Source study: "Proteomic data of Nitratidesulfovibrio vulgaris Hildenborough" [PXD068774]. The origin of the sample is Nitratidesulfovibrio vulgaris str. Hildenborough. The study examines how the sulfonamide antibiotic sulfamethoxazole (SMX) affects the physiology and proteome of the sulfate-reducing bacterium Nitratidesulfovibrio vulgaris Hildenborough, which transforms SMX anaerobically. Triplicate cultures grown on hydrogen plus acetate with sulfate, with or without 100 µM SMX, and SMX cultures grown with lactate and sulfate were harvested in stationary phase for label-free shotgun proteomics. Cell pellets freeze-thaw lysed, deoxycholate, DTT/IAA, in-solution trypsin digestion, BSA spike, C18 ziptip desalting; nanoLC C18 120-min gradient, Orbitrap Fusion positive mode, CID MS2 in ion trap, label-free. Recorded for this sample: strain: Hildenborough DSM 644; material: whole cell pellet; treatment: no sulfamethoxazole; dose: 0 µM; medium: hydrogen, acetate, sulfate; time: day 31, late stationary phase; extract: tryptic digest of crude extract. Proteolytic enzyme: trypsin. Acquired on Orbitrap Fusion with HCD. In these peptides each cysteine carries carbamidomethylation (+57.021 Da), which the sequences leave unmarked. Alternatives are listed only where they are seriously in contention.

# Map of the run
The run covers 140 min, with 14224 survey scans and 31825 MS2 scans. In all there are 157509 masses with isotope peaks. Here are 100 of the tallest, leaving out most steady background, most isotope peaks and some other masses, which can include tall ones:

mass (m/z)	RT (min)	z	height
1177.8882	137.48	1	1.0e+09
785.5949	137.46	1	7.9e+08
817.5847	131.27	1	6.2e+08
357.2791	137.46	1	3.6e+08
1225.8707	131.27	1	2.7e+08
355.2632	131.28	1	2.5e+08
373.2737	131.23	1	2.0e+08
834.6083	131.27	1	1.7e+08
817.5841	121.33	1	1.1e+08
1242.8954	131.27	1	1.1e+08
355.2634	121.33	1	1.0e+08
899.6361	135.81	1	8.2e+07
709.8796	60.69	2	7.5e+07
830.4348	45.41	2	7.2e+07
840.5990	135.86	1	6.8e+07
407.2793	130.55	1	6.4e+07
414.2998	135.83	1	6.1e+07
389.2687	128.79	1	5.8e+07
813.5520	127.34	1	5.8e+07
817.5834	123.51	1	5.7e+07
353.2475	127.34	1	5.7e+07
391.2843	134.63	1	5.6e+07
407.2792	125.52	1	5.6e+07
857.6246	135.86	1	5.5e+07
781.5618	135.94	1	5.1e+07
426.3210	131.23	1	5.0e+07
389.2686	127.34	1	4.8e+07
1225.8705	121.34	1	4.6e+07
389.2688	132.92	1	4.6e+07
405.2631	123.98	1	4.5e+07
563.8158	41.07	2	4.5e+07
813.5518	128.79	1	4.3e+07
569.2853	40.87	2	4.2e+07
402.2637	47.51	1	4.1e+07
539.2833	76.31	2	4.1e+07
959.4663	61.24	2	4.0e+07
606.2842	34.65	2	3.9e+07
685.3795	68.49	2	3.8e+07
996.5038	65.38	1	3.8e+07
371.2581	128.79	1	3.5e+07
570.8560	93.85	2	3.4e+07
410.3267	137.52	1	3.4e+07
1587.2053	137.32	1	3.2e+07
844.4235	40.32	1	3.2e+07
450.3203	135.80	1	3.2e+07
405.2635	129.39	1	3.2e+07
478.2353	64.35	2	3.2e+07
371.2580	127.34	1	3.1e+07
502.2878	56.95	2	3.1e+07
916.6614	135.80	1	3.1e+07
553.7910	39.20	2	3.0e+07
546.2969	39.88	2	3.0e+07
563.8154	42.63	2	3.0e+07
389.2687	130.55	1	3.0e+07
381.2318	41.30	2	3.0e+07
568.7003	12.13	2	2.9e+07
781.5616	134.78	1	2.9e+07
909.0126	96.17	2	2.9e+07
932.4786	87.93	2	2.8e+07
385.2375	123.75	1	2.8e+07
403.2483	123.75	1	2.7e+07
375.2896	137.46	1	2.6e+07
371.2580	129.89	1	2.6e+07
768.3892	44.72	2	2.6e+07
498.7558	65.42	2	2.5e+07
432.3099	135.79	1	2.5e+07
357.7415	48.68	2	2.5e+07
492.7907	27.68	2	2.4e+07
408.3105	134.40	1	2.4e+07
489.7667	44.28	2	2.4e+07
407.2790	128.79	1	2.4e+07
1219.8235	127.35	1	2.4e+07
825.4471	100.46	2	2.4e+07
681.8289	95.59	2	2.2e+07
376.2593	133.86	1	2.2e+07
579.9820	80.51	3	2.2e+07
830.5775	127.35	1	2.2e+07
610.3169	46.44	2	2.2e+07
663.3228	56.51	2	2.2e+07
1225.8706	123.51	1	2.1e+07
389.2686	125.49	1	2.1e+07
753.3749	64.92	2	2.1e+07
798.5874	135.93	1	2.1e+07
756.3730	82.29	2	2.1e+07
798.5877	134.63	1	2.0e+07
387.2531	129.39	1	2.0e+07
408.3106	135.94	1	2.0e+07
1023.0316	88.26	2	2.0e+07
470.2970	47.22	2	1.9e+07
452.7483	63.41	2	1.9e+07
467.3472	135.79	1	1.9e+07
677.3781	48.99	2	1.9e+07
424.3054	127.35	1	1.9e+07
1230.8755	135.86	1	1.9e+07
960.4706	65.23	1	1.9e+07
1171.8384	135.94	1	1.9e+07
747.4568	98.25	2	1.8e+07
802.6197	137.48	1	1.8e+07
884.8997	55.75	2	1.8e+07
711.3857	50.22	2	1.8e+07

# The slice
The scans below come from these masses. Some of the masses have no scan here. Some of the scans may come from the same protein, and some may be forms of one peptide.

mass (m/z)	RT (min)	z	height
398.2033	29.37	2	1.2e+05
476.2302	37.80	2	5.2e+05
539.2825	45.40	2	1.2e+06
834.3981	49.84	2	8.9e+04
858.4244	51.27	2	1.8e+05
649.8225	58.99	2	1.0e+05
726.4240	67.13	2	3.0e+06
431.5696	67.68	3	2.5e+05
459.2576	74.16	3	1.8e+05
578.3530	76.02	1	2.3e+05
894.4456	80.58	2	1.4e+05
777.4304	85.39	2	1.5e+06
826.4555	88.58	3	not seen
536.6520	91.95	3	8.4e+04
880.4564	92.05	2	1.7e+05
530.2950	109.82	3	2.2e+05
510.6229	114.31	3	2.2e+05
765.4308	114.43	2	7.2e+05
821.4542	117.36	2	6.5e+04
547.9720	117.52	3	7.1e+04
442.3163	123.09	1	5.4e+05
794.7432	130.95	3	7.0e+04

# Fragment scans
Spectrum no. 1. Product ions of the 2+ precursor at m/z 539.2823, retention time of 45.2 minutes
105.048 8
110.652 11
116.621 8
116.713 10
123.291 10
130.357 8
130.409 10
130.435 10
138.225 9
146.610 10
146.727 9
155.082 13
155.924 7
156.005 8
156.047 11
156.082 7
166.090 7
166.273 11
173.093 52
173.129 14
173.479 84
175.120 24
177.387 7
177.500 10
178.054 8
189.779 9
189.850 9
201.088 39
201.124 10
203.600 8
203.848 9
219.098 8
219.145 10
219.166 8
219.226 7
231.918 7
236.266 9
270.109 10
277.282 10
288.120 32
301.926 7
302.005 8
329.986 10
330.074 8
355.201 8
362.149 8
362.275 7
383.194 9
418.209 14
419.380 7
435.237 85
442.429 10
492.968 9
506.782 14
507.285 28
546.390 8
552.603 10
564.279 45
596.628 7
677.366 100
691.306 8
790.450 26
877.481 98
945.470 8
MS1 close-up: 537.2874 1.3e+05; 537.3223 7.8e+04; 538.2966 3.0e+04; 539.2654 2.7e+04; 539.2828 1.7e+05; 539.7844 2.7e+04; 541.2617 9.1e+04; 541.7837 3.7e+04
Peak identities: y1 +R at 175.120; y3 +PY at 435.237; y4 +E at 564.279; y5 +L at 677.366; y6 +L at 790.450; y7 +S at 877.481; b2 +AE at 201.088; b3 +S at 288.120; y3-NH3 at 418.209; b3-H2O at 270.109; b4-H2O at 383.194; a2 at 173.093; internal SL-CO at 173.129; internal SL at 201.124
Sequence: AESLLEPYR
How sure: 99%
Alternative assignments: none
Protein: Universal stress protein family (DVU_0893, Q72DN6)

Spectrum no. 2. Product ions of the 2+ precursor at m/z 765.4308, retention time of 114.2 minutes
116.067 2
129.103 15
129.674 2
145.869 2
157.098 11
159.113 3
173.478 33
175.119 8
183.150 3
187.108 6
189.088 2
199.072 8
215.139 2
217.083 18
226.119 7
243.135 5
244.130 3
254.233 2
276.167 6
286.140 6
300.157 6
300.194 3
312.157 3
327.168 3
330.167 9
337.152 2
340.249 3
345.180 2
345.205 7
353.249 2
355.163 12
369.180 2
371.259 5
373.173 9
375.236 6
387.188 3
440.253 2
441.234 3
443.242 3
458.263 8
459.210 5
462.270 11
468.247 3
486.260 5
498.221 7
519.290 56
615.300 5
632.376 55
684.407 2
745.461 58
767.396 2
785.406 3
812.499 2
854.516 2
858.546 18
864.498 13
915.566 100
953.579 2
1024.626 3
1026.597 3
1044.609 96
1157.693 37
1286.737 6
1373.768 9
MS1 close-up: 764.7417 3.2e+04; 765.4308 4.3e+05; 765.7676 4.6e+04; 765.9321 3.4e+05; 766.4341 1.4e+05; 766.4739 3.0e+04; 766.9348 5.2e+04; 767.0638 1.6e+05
Peak identities: y1 +R at 175.119; y2 +T at 276.167; y3 +V at 375.236; y4 +S at 462.270; y5 +G at 519.290; y6 +L at 632.376; y7 +L at 745.461; y8 +L at 858.546; y9 +G at 915.566; y10 +E at 1044.609; y11 +L at 1157.693; y12 +E at 1286.737; y13 +S at 1373.768; b2 +GV at 157.098; b3 +S at 244.130; b4 +E at 373.173; b5 +L at 486.260; b6 +E at 615.300; b8 +GL at 785.406; y10-H2O at 1026.597; b3-H2O at 226.119; b4-H2O at 355.163; b5-H2O at 468.247; b8-H2O at 767.396; a2 at 129.103; a4 at 345.180; a5 at 458.263; internal VS-CO at 159.113; internal VS at 187.108; internal SE-CO at 189.088; internal SE-H2O at 199.072; internal EL-CO at 215.139; internal SE at 217.083; internal EL at 243.135; internal LEG at 300.157; internal SEL-H2O at 312.157; internal SEL at 330.167; internal SELE at 459.210
Sequence: GVSELEGLLLGSVTR
How sure: 99%
Alternative assignments: none
Protein: Universal stress protein family (DVU_0893, Q72DN6)

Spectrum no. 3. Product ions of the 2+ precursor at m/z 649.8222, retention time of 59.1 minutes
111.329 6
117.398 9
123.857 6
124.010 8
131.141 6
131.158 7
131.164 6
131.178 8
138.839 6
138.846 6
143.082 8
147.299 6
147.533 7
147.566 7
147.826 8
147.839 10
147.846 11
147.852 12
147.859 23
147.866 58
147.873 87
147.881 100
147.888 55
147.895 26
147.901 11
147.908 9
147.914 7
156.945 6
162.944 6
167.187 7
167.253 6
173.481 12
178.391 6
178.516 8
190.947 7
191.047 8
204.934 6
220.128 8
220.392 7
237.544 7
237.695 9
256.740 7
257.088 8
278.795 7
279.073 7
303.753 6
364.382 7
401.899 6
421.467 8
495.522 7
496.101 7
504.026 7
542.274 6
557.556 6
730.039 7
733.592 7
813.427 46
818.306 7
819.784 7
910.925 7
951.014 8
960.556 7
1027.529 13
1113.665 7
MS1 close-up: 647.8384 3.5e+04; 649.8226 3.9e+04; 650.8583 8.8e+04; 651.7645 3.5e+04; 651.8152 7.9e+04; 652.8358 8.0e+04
Peak identities: y4 at 542.274; y7 +GTL at 813.427; y9 +DV at 1027.529; b2 +AA at 143.082
Sequence: AAEDVGTLFYGR
How sure: 90%
Alternative assignments: none
Protein: phosphoglycolate phosphatase (DVU_0338, Q72F76)

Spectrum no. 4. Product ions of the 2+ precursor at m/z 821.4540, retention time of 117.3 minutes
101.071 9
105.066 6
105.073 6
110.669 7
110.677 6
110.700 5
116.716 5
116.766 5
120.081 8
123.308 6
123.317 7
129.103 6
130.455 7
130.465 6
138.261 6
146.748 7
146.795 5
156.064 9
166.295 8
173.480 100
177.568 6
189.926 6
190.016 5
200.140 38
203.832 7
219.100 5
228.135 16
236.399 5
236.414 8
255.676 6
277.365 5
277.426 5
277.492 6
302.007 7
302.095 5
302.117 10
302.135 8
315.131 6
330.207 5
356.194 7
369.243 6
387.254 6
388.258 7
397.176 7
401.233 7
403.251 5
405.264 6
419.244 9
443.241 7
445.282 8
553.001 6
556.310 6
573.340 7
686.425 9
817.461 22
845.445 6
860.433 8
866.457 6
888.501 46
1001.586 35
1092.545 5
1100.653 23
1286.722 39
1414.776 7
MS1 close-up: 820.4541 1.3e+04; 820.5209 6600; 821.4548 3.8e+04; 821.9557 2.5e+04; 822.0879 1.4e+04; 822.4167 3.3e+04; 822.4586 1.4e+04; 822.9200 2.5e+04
Peak identities: y4 at 388.258; y5 +G at 445.282; y6 +Q at 573.340; y7 +I at 686.425; y8 +M at 817.461; y9 +A at 888.501; y10 +L at 1001.586; y11 +V at 1100.653; y13 +GE at 1286.722; y14 +Q at 1414.776; b2 +NL at 228.135; b3 +Q at 356.194; y1-H2O at 129.103; y6-NH3 at 556.310; a2 at 200.140; internal QGE at 315.131; imm(Q) at 101.071
Sequence: NLQGEVLAMIQGAGLK
How sure: 99%
Alternative assignments: none
Protein: Nucleoside diphosphate kinase (ndk, Q729L7)

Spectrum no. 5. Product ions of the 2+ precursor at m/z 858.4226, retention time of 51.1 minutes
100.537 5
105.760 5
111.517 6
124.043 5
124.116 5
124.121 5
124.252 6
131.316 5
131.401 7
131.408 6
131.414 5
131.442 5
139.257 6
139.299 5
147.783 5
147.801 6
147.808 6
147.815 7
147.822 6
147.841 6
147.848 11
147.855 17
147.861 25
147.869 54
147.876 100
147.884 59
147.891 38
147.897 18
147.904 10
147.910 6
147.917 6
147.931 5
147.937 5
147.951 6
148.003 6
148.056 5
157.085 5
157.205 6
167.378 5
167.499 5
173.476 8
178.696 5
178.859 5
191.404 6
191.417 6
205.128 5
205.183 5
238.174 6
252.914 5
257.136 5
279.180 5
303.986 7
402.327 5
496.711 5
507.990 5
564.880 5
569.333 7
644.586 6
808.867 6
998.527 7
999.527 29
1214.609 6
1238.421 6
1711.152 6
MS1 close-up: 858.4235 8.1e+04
Peak identities: y10 at 999.527; y12 +TN at 1214.609
Sequence: EIMGATNPANAAEGTIR
How sure: 60%
Alternative assignments: none
Protein: Nucleoside diphosphate kinase (ndk, Q729L7), if the peptide is right

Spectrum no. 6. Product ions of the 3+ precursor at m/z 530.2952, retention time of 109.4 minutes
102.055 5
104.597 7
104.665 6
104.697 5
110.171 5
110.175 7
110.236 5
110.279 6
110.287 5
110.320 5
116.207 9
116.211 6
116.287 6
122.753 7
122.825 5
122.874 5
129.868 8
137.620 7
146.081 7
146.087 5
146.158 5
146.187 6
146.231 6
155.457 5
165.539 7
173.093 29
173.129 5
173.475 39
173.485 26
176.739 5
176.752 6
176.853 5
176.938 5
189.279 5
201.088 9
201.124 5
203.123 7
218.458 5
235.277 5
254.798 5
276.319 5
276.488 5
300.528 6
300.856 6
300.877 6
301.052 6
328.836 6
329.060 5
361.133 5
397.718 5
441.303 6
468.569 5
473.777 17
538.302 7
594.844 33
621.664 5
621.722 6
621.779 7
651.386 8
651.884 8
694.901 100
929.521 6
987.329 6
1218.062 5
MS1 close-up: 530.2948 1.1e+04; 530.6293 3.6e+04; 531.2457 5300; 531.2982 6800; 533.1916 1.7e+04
Peak identities: y7++ at 473.777; y8++ +E at 538.302; y9++ +L at 594.844; y10++ +L at 651.386; y11++ +S at 694.901; b2 +AE at 201.088; y7-NH3 at 929.521; a2 at 173.093; imm(E) at 102.055; y10++ 13C at 651.884
Sequence: AESLLEPYREILR
How sure: 90%
Alternative assignments: none
Protein: Universal stress protein family (DVU_0893, Q72DN6)

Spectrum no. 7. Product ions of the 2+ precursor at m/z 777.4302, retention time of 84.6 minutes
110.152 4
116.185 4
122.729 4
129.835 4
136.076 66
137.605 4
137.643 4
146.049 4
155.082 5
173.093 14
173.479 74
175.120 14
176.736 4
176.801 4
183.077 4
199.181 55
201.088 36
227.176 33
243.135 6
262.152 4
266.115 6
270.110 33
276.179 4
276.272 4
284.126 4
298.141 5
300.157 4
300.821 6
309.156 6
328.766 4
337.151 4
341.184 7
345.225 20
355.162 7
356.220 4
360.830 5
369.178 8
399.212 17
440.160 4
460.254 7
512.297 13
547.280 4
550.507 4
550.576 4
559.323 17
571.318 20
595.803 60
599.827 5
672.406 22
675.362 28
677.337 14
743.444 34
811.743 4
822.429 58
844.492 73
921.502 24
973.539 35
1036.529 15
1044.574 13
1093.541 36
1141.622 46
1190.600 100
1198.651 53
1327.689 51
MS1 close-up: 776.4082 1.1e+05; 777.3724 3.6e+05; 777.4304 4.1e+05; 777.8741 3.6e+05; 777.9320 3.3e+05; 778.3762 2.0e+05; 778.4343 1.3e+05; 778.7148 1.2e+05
Peak identities: y1 +R at 175.120; y3 +AV at 345.225; y4 +D at 460.254; y5 +V at 559.323; y6 +I at 672.406; y7 +A at 743.444; y8 +T at 844.492; y9 +E at 973.539; y10 +A at 1044.574; y11 +P at 1141.622; y11++ at 571.318; y12 +G at 1198.651; y12++ at 599.827; y13 +E at 1327.689; b2 +IL at 227.176; b3 +E at 356.220; a2 at 199.181; internal GP at 155.082; internal TA at 173.093; internal AE-H2O at 183.077; internal AE at 201.088; internal LE at 243.135; internal EGP-H2O at 266.115; internal EGP at 284.126; internal PAE at 298.141; internal LEG at 300.157; internal EGPA at 355.162
Sequence: ILEGPAETAIVDAVR
How sure: 99%
Alternative assignments: none
Protein: Universal stress protein family (DVU_0893, Q72DN6)

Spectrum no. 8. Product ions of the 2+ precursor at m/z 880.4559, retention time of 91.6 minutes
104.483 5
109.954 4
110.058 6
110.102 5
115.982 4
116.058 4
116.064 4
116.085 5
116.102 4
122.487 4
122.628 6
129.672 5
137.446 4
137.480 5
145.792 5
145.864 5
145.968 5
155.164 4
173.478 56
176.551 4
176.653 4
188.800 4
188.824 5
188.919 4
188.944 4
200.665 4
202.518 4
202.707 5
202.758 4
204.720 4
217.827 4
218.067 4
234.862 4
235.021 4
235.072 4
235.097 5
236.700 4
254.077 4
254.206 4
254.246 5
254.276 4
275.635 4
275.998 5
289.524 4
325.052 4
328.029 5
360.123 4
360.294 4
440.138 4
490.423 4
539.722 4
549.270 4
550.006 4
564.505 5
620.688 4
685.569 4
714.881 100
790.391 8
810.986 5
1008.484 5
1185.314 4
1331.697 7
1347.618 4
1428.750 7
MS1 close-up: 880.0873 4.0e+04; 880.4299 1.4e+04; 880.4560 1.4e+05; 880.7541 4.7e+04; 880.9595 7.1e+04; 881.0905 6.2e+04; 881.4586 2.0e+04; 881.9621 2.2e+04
Peak identities: y9 at 1008.484; y12 +PLL at 1331.697; y13 +P at 1428.750; y13++ at 714.881
Sequence: MSIPPLLGQAAYDEVR
How sure: 60%
Alternative assignments: none
Protein: Universal stress protein family (DVU_0893, Q72DN6), if the peptide is right

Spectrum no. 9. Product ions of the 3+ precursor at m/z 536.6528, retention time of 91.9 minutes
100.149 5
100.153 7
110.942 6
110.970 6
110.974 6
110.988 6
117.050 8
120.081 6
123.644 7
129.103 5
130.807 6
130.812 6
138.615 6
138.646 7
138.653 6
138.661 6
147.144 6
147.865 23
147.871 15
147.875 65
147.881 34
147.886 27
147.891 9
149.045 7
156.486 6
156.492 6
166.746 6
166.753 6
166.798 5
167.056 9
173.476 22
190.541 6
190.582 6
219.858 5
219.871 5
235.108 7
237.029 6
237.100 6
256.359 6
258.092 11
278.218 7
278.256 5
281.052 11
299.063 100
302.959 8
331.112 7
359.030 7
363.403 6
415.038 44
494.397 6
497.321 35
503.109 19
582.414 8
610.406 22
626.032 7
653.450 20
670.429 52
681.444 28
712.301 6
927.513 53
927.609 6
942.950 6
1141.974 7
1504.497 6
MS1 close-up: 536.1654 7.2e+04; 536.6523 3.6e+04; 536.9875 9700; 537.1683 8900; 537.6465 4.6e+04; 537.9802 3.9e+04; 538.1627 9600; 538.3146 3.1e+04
Peak identities: y6 at 670.429; y8 +PC at 927.513; b4 at 497.321; b5 +L at 610.406; b6 +A at 681.444; b2-NH3++ at 120.081; a5 at 582.414; a6 at 653.450
Sequence: RVLQLAPCPVTVVR
How sure: 90%
Alternative assignments: none
Protein: Universal stress protein family (DVU_0893, Q72DN6)

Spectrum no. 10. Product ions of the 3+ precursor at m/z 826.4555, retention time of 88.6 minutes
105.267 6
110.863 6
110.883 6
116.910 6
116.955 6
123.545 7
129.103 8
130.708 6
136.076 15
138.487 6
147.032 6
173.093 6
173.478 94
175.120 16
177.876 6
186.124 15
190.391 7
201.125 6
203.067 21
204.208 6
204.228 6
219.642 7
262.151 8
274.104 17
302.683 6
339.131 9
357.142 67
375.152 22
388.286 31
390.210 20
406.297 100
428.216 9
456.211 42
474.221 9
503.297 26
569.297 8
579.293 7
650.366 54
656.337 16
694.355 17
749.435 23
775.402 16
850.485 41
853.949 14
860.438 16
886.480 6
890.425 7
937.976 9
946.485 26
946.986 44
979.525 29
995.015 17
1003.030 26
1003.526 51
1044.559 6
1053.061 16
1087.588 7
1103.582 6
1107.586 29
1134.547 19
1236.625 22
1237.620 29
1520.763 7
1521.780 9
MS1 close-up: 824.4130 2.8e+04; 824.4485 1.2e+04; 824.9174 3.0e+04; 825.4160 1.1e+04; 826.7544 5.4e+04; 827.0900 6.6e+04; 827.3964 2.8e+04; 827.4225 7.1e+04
Peak identities: none
Sequence: unidentified
Several fragments fit a peptide of similar m/z: SDATVIGEGKGQVEQETVFLQSR [z=3] - y1 at 175.120; b2 at 203.067; y2 at 262.151; b3 at 274.104; b4 at 375.152; y3 at 390.210; b5 at 474.221; y4 at 503.297; y5 at 650.366; y6 at 749.435; y8 at 979.525; y9 at 1107.586; y10 at 1236.625; y13 at 1520.763

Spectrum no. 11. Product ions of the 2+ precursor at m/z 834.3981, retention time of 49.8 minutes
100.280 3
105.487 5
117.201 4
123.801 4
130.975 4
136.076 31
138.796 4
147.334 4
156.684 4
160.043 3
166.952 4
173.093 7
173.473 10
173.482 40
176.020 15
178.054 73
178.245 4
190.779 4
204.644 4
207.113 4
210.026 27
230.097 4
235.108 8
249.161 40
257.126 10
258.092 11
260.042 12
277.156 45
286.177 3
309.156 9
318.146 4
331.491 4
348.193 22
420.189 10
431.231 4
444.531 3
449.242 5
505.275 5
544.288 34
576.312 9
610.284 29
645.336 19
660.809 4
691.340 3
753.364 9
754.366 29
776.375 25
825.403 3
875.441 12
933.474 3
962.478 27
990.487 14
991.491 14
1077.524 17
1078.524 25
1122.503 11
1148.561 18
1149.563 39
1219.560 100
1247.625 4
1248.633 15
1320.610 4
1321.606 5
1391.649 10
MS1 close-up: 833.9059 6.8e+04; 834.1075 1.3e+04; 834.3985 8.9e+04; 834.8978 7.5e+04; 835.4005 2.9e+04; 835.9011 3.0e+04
Peak identities: y5 at 544.288; y6 +T at 645.336; y7 +M at 776.375; y8 +V at 875.441; y9 +S at 962.478; y10 +C at 1122.503; y11 +P at 1219.560; y11++ at 610.284; y12 +T at 1320.610; y12++ at 660.809; y13 +A at 1391.649; b2 +YL at 277.156; b3 +A at 348.193; b4 +T at 449.242; b4-H2O at 431.231; a2 at 249.161; precursor-H2O++ at 825.403; internal AT at 173.093; internal PC-CO at 230.097; internal PC at 258.092; internal LAT at 286.177; imm(Y) at 136.076; y12 13C at 1321.606
Sequence: YLATPCSVMTPNTGR
How sure: 99%
Alternative assignments: none
Protein: 2-hydroxyglutaryl-CoA dehydratase, D-component (DVU_2540, Q728R3)
Likely co-fragmented peptide: YAGQVASGELDASVSGR [z=2] - b2 at 235.108; b4 at 420.189; y5 at 505.275; y6 at 576.312; y7 at 691.340; y9 at 933.474; y10 at 990.487; y11 at 1077.524; y12 at 1148.561; y13 at 1247.625

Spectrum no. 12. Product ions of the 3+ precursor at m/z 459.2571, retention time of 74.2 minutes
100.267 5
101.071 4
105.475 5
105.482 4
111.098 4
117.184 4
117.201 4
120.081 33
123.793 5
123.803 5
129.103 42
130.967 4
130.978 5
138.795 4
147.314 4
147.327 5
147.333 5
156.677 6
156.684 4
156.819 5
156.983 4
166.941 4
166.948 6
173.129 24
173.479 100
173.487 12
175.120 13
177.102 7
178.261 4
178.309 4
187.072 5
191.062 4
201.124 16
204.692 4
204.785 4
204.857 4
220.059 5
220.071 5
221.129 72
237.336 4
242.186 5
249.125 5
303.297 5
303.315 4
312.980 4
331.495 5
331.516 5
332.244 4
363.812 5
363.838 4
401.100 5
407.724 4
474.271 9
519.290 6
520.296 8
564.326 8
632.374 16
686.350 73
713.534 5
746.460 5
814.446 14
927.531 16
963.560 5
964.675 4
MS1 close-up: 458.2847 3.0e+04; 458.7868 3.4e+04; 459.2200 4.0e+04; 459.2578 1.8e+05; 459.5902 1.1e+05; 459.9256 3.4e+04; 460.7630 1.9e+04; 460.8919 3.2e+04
Peak identities: y1 +R at 175.120; y4 +AVE at 474.271; y6 +PD at 686.350; y7 +K at 814.446; y7++ at 407.724; y8 +I at 927.531; y10++ +SI at 564.326; b2 +TF at 249.125; a2 at 221.129; imm(F) at 120.081
Sequence: TFSIIKPDAVER
How sure: 99%
Alternative assignments: none
Protein: Nucleoside diphosphate kinase (ndk, Q729L7)

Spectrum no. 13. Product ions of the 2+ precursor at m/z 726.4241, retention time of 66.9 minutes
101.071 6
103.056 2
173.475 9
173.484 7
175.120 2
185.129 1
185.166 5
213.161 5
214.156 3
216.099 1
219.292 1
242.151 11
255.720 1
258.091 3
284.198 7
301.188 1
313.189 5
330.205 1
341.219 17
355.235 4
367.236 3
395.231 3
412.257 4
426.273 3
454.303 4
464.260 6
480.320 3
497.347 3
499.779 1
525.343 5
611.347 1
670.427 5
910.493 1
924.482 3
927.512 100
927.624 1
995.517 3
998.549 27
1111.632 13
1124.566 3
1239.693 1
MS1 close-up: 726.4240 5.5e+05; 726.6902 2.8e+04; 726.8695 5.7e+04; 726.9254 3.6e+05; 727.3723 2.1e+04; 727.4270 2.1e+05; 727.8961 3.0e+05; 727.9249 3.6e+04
Compared with scan 9, this peptide measures about 156.10 Da lighter. The peaks in common include scan 9's y6 and y8. Moved by the same mass: that scan's b4 to 341.219 (b3 here), b5 to 454.303 (b4 here), b6 to 525.343 (b5 here).
Peak identities: y1 +R at 175.120; y6 at 670.427; y8 +PC at 927.512; y8++ at 464.260; y9 +A at 998.549; y9++ at 499.779; y10 +L at 1111.632; y11 +Q at 1239.693; b2 +VL at 213.161; b3 +Q at 341.219; b4 +L at 454.303; b5 +A at 525.343; y8-NH3 at 910.493; y11-H2O++ at 611.347; a2 at 185.166; a5 at 497.347; internal LA at 185.129; internal LQ-CO at 214.156; internal LQ at 242.151; internal PC at 258.091; internal QLA at 313.189; internal LQL at 355.235; internal LQLA at 426.273; imm(Q) at 101.071
Sequence: VLQLAPCPVTVVR
How sure: 99%
Alternative assignments: none
Protein: Universal stress protein family (DVU_0893, Q72DN6)

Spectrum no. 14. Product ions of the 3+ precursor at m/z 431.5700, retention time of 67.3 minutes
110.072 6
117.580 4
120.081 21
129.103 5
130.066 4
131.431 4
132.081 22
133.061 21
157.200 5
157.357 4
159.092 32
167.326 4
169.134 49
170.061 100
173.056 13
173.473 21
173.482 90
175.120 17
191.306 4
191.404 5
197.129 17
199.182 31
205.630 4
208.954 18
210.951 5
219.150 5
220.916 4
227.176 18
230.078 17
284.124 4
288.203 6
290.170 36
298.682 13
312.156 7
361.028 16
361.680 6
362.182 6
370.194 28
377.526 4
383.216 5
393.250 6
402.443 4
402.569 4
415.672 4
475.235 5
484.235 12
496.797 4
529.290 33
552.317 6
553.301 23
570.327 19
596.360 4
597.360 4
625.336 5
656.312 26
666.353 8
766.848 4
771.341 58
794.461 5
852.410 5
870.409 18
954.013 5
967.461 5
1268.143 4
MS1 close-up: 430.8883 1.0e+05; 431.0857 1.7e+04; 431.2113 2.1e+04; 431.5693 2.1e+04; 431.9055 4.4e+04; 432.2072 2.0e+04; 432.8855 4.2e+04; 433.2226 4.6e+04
Peak identities: y1 +R at 175.120; y3 +HA at 383.216; y6 +GSE at 656.312; y7 +D at 771.341; y8 +V at 870.409; y9 +P at 967.461; y9++ at 484.235; b2 +IL at 227.176; a2 at 199.182; internal PVD at 312.156; imm(H) at 110.072
Sequence: ILVPVDGSEHAR
How sure: 99%
Alternative assignments: none
Protein: Universal stress protein family (DVU_0893, Q72DN6)

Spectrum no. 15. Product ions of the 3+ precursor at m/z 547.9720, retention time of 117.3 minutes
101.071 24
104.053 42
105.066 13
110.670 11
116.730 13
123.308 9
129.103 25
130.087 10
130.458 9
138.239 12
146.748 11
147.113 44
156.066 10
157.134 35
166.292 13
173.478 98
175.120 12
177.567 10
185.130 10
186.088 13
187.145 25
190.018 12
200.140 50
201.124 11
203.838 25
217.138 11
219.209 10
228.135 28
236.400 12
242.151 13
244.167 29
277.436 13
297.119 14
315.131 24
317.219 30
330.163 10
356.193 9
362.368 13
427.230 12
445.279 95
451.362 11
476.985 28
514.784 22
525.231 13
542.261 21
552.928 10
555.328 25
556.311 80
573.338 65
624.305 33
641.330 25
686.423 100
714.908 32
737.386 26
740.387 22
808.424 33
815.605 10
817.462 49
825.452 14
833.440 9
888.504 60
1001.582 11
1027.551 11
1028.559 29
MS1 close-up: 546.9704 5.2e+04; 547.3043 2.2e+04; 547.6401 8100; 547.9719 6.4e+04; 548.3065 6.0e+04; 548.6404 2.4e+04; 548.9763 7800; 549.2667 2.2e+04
The same neutral mass as scan 4, in a different charge state and at about the same time. Recurring here: that scan's b2, b3, y5, y6, y7, y8, y9 and y10.
Peak identities: y1 +K at 147.113; y3 +GL at 317.219; y5 +GA at 445.279; y6 +Q at 573.338; y7 +I at 686.423; y8 +M at 817.462; y9 +A at 888.504; y10 +L at 1001.582; b2 +NL at 228.135; b3 +Q at 356.193; b5 +GE at 542.261; b6 +V at 641.330; b8 +LA at 825.452; y1-H2O at 129.103; y1-NH3 at 130.087; y6-NH3 at 556.311; b5-NH3 at 525.231; b6-NH3 at 624.305; b7-NH3 at 737.386; b8-NH3 at 808.424; a2 at 200.140; internal LA-CO at 157.134; internal LA at 185.130; internal QG at 186.088; internal LQ at 242.151; internal QGE-H2O at 297.119; internal QGE at 315.131; imm(Q) at 101.071; imm(M) at 104.053
Sequence: NLQGEVLAMIQGAGLK
How sure: 99%
Alternative assignments: none
Protein: Nucleoside diphosphate kinase (ndk, Q729L7)

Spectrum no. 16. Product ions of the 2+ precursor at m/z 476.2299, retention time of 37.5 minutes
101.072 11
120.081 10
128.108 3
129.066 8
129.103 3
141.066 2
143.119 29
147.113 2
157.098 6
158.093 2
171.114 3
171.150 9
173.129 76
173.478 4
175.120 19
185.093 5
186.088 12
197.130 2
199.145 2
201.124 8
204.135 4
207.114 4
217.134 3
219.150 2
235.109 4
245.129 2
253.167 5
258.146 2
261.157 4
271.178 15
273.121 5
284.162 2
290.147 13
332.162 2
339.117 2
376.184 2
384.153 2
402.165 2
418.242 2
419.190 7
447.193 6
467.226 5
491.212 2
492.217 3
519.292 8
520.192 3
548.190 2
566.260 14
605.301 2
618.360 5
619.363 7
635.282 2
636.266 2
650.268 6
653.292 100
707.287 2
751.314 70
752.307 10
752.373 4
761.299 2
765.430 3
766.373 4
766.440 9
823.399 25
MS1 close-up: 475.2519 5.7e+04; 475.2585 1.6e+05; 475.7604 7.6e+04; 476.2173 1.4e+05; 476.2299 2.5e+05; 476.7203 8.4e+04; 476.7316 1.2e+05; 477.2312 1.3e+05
Peak identities: y1 +R at 175.120; y2 +D at 290.147; y3 +E at 419.190; y4 +F at 566.260; y5 +S at 653.292; y6 +I at 766.373; y7 +G at 823.399; b2 +GA at 129.066; b3 +G at 186.088; y2-NH3 at 273.121; y3-NH3 at 402.165; y5-H2O at 635.282; y5-NH3 at 636.266; a2 at 101.072; a3 at 158.093; precursor-H2O++ at 467.226; internal GI-CO at 143.119; internal GI at 171.114; internal IS-CO at 173.129; internal IS at 201.124; internal SF-CO at 207.114; internal SF at 235.109; internal GIS at 258.146; imm(F) at 120.081
Sequence: GAGISFEDR
How sure: 99%
Alternative assignments: none
Protein: Universal stress protein family (DVU_0893, Q72DN6)
Likely co-fragmented peptide: SPFVTSGVR [z=2] - b2 at 185.093; b3 at 332.162; y4 at 418.242; y5 at 519.292; y6 at 618.360; y7 at 765.430

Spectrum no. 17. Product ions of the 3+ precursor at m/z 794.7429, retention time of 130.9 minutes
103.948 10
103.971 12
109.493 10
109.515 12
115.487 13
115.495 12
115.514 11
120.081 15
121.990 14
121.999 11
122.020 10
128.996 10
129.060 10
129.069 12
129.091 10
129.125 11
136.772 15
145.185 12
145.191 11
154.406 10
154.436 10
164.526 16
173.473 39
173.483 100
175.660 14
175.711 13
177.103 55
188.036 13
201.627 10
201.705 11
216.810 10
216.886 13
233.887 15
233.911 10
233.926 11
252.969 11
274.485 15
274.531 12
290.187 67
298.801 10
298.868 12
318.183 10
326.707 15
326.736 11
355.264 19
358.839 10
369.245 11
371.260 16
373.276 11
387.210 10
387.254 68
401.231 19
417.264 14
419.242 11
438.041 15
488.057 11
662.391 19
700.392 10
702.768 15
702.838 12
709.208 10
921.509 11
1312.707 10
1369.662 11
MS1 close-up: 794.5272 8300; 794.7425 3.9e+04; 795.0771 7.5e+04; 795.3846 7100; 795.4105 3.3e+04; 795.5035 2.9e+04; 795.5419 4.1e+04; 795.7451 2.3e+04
Peak identities: none
Sequence: unidentified

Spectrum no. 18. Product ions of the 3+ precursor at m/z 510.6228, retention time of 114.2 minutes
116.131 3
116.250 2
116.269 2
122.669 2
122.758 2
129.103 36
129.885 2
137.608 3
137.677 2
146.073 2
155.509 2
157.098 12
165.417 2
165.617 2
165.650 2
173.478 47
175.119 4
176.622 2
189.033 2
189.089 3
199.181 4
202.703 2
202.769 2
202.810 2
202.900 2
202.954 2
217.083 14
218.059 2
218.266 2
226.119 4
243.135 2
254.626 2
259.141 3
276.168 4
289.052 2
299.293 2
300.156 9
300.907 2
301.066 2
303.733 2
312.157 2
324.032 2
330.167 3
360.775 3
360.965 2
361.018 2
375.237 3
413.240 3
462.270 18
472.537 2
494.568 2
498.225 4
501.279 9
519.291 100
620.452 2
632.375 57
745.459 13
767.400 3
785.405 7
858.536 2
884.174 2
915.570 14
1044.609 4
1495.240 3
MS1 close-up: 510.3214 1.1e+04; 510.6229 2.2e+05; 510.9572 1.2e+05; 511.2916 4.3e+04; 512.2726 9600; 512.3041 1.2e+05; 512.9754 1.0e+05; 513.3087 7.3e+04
Same neutral mass as scan 2, in a different charge state and at about the same time. Shared peaks include scan 2's y3, y4, y5, y6, y7, y8, y9 and y10.
Peak identities: y1 +R at 175.119; y2 +T at 276.168; y3 +V at 375.237; y4 +S at 462.270; y5 +G at 519.291; y6 +L at 632.375; y7 +L at 745.459; y8 +L at 858.536; y9 +G at 915.570; y10 +E at 1044.609; b2 +GV at 157.098; b8 at 785.405; y2-NH3 at 259.141; y5-H2O at 501.279; b3-H2O at 226.119; b8-H2O at 767.400; a2 at 129.103; internal SE-CO at 189.089; internal SE at 217.083; internal EL at 243.135; internal LEG at 300.156; internal SEL-H2O at 312.157; internal SEL at 330.167; internal LEGL at 413.240
Sequence: GVSELEGLLLGSVTR
How sure: 99%
Alternative assignments: none
Protein: Universal stress protein family (DVU_0893, Q72DN6)

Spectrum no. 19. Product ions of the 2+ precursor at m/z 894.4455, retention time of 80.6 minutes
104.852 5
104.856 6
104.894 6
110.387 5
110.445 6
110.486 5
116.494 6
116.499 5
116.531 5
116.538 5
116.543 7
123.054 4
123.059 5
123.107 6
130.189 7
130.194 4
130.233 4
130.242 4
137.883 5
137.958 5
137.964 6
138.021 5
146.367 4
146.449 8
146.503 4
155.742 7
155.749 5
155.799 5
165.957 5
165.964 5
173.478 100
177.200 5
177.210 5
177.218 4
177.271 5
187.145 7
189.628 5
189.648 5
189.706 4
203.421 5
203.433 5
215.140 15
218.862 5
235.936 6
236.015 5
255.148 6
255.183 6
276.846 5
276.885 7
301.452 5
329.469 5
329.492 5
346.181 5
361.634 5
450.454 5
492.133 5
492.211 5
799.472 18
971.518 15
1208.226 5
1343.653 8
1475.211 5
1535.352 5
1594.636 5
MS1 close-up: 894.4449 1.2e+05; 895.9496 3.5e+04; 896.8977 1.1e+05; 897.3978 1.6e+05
Peak identities: y7 at 799.472; y9 +GD at 971.518; y12 +DEQ at 1343.653; b2 +TL at 215.140; b3 +M at 346.181; a2 at 187.145
Sequence: TLMVDEQGDPLTELAR
How sure: 90%
Alternative assignments: none
Protein: 2-hydroxyglutaryl-CoA dehydratase, D-component (DVU_2540, Q728R3)

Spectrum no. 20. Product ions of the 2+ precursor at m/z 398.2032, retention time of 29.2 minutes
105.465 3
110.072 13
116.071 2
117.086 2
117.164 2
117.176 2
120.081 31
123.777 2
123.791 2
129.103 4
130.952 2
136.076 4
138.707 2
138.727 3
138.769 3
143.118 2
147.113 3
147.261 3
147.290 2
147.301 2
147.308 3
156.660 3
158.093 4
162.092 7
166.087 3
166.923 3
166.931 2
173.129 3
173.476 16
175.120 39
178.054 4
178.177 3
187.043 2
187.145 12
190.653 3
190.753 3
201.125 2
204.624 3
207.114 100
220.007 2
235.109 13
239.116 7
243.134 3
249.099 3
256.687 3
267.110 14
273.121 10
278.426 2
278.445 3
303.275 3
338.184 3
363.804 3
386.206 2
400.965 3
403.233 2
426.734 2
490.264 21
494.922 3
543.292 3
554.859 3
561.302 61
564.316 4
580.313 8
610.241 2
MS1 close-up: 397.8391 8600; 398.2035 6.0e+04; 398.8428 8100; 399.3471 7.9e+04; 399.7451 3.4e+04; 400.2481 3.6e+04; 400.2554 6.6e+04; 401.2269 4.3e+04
Peak identities: y1 +R at 175.120; y3 +ID at 403.233; y4 +S at 490.264; y5 +A at 561.302; b2 +SF at 235.109; y1-NH3 at 158.093; y2-NH3 at 273.121; y3-NH3 at 386.206; y5-H2O at 543.292; a2 at 207.114; internal SI-CO at 173.129; internal SI at 201.125; imm(F) at 120.081
Sequence: SFASIDR
How sure: 65%
Alternative assignments: none
Protein: 2-hydroxyglutaryl-CoA dehydratase, D-component (DVU_2540, Q728R3), if the peptide is right

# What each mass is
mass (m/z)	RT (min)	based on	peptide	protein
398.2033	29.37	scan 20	SFASIDR (uncertain)	2-hydroxyglutaryl-CoA dehydratase, D-component (Q728R3), if the peptide is right
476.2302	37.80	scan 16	GAGISFEDR	Universal stress protein family (Q72DN6)
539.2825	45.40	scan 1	AESLLEPYR	Universal stress protein family (Q72DN6)
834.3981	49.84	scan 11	YLATPCSVMTPNTGR	2-hydroxyglutaryl-CoA dehydratase, D-component (Q728R3)
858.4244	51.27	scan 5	EIMGATNPANAAEGTIR (uncertain)	ndk, if the peptide is right
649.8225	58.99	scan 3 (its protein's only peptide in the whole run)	AAEDVGTLFYGR	phosphoglycolate phosphatase (Q72F76) (rests on one peptide)
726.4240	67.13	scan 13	VLQLAPCPVTVVR	Universal stress protein family (Q72DN6)
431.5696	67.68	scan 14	ILVPVDGSEHAR	Universal stress protein family (Q72DN6)
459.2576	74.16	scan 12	TFSIIKPDAVER	ndk
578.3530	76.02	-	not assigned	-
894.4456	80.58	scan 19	TLMVDEQGDPLTELAR	2-hydroxyglutaryl-CoA dehydratase, D-component (Q728R3)
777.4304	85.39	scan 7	ILEGPAETAIVDAVR	Universal stress protein family (Q72DN6)
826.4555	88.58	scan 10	not assigned	-
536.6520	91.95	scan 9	RVLQLAPCPVTVVR	Universal stress protein family (Q72DN6)
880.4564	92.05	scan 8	MSIPPLLGQAAYDEVR (uncertain)	Universal stress protein family (Q72DN6), if the peptide is right
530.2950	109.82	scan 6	AESLLEPYREILR	Universal stress protein family (Q72DN6)
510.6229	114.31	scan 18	GVSELEGLLLGSVTR	Universal stress protein family (Q72DN6)
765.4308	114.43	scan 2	GVSELEGLLLGSVTR	Universal stress protein family (Q72DN6)
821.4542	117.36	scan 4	NLQGEVLAMIQGAGLK	ndk
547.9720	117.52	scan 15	NLQGEVLAMIQGAGLK	ndk
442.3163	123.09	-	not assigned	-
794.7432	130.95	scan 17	not assigned	-

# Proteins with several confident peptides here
- Scans 1, 2, 6, 7, 9, 13, 14, 16 and 18: 8 peptides of Universal stress protein family (DVU_0893, Q72DN6). These scans cover residues 26-37, 83-119 and 132-160 of its 160 residues. Scan 8 may belong here too.
- Scans 4, 12 and 15: 2 peptides of Nucleoside diphosphate kinase (ndk, Q729L7). These scans cover residues 5-32 of its 139 residues. Scan 5 may belong here too.
- Scans 11 and 19: 2 peptides of 2-hydroxyglutaryl-CoA dehydratase, D-component (DVU_2540, Q728R3). These scans cover residues 275-290 and 292-306 of its 380 residues. Scan 20 may belong here too.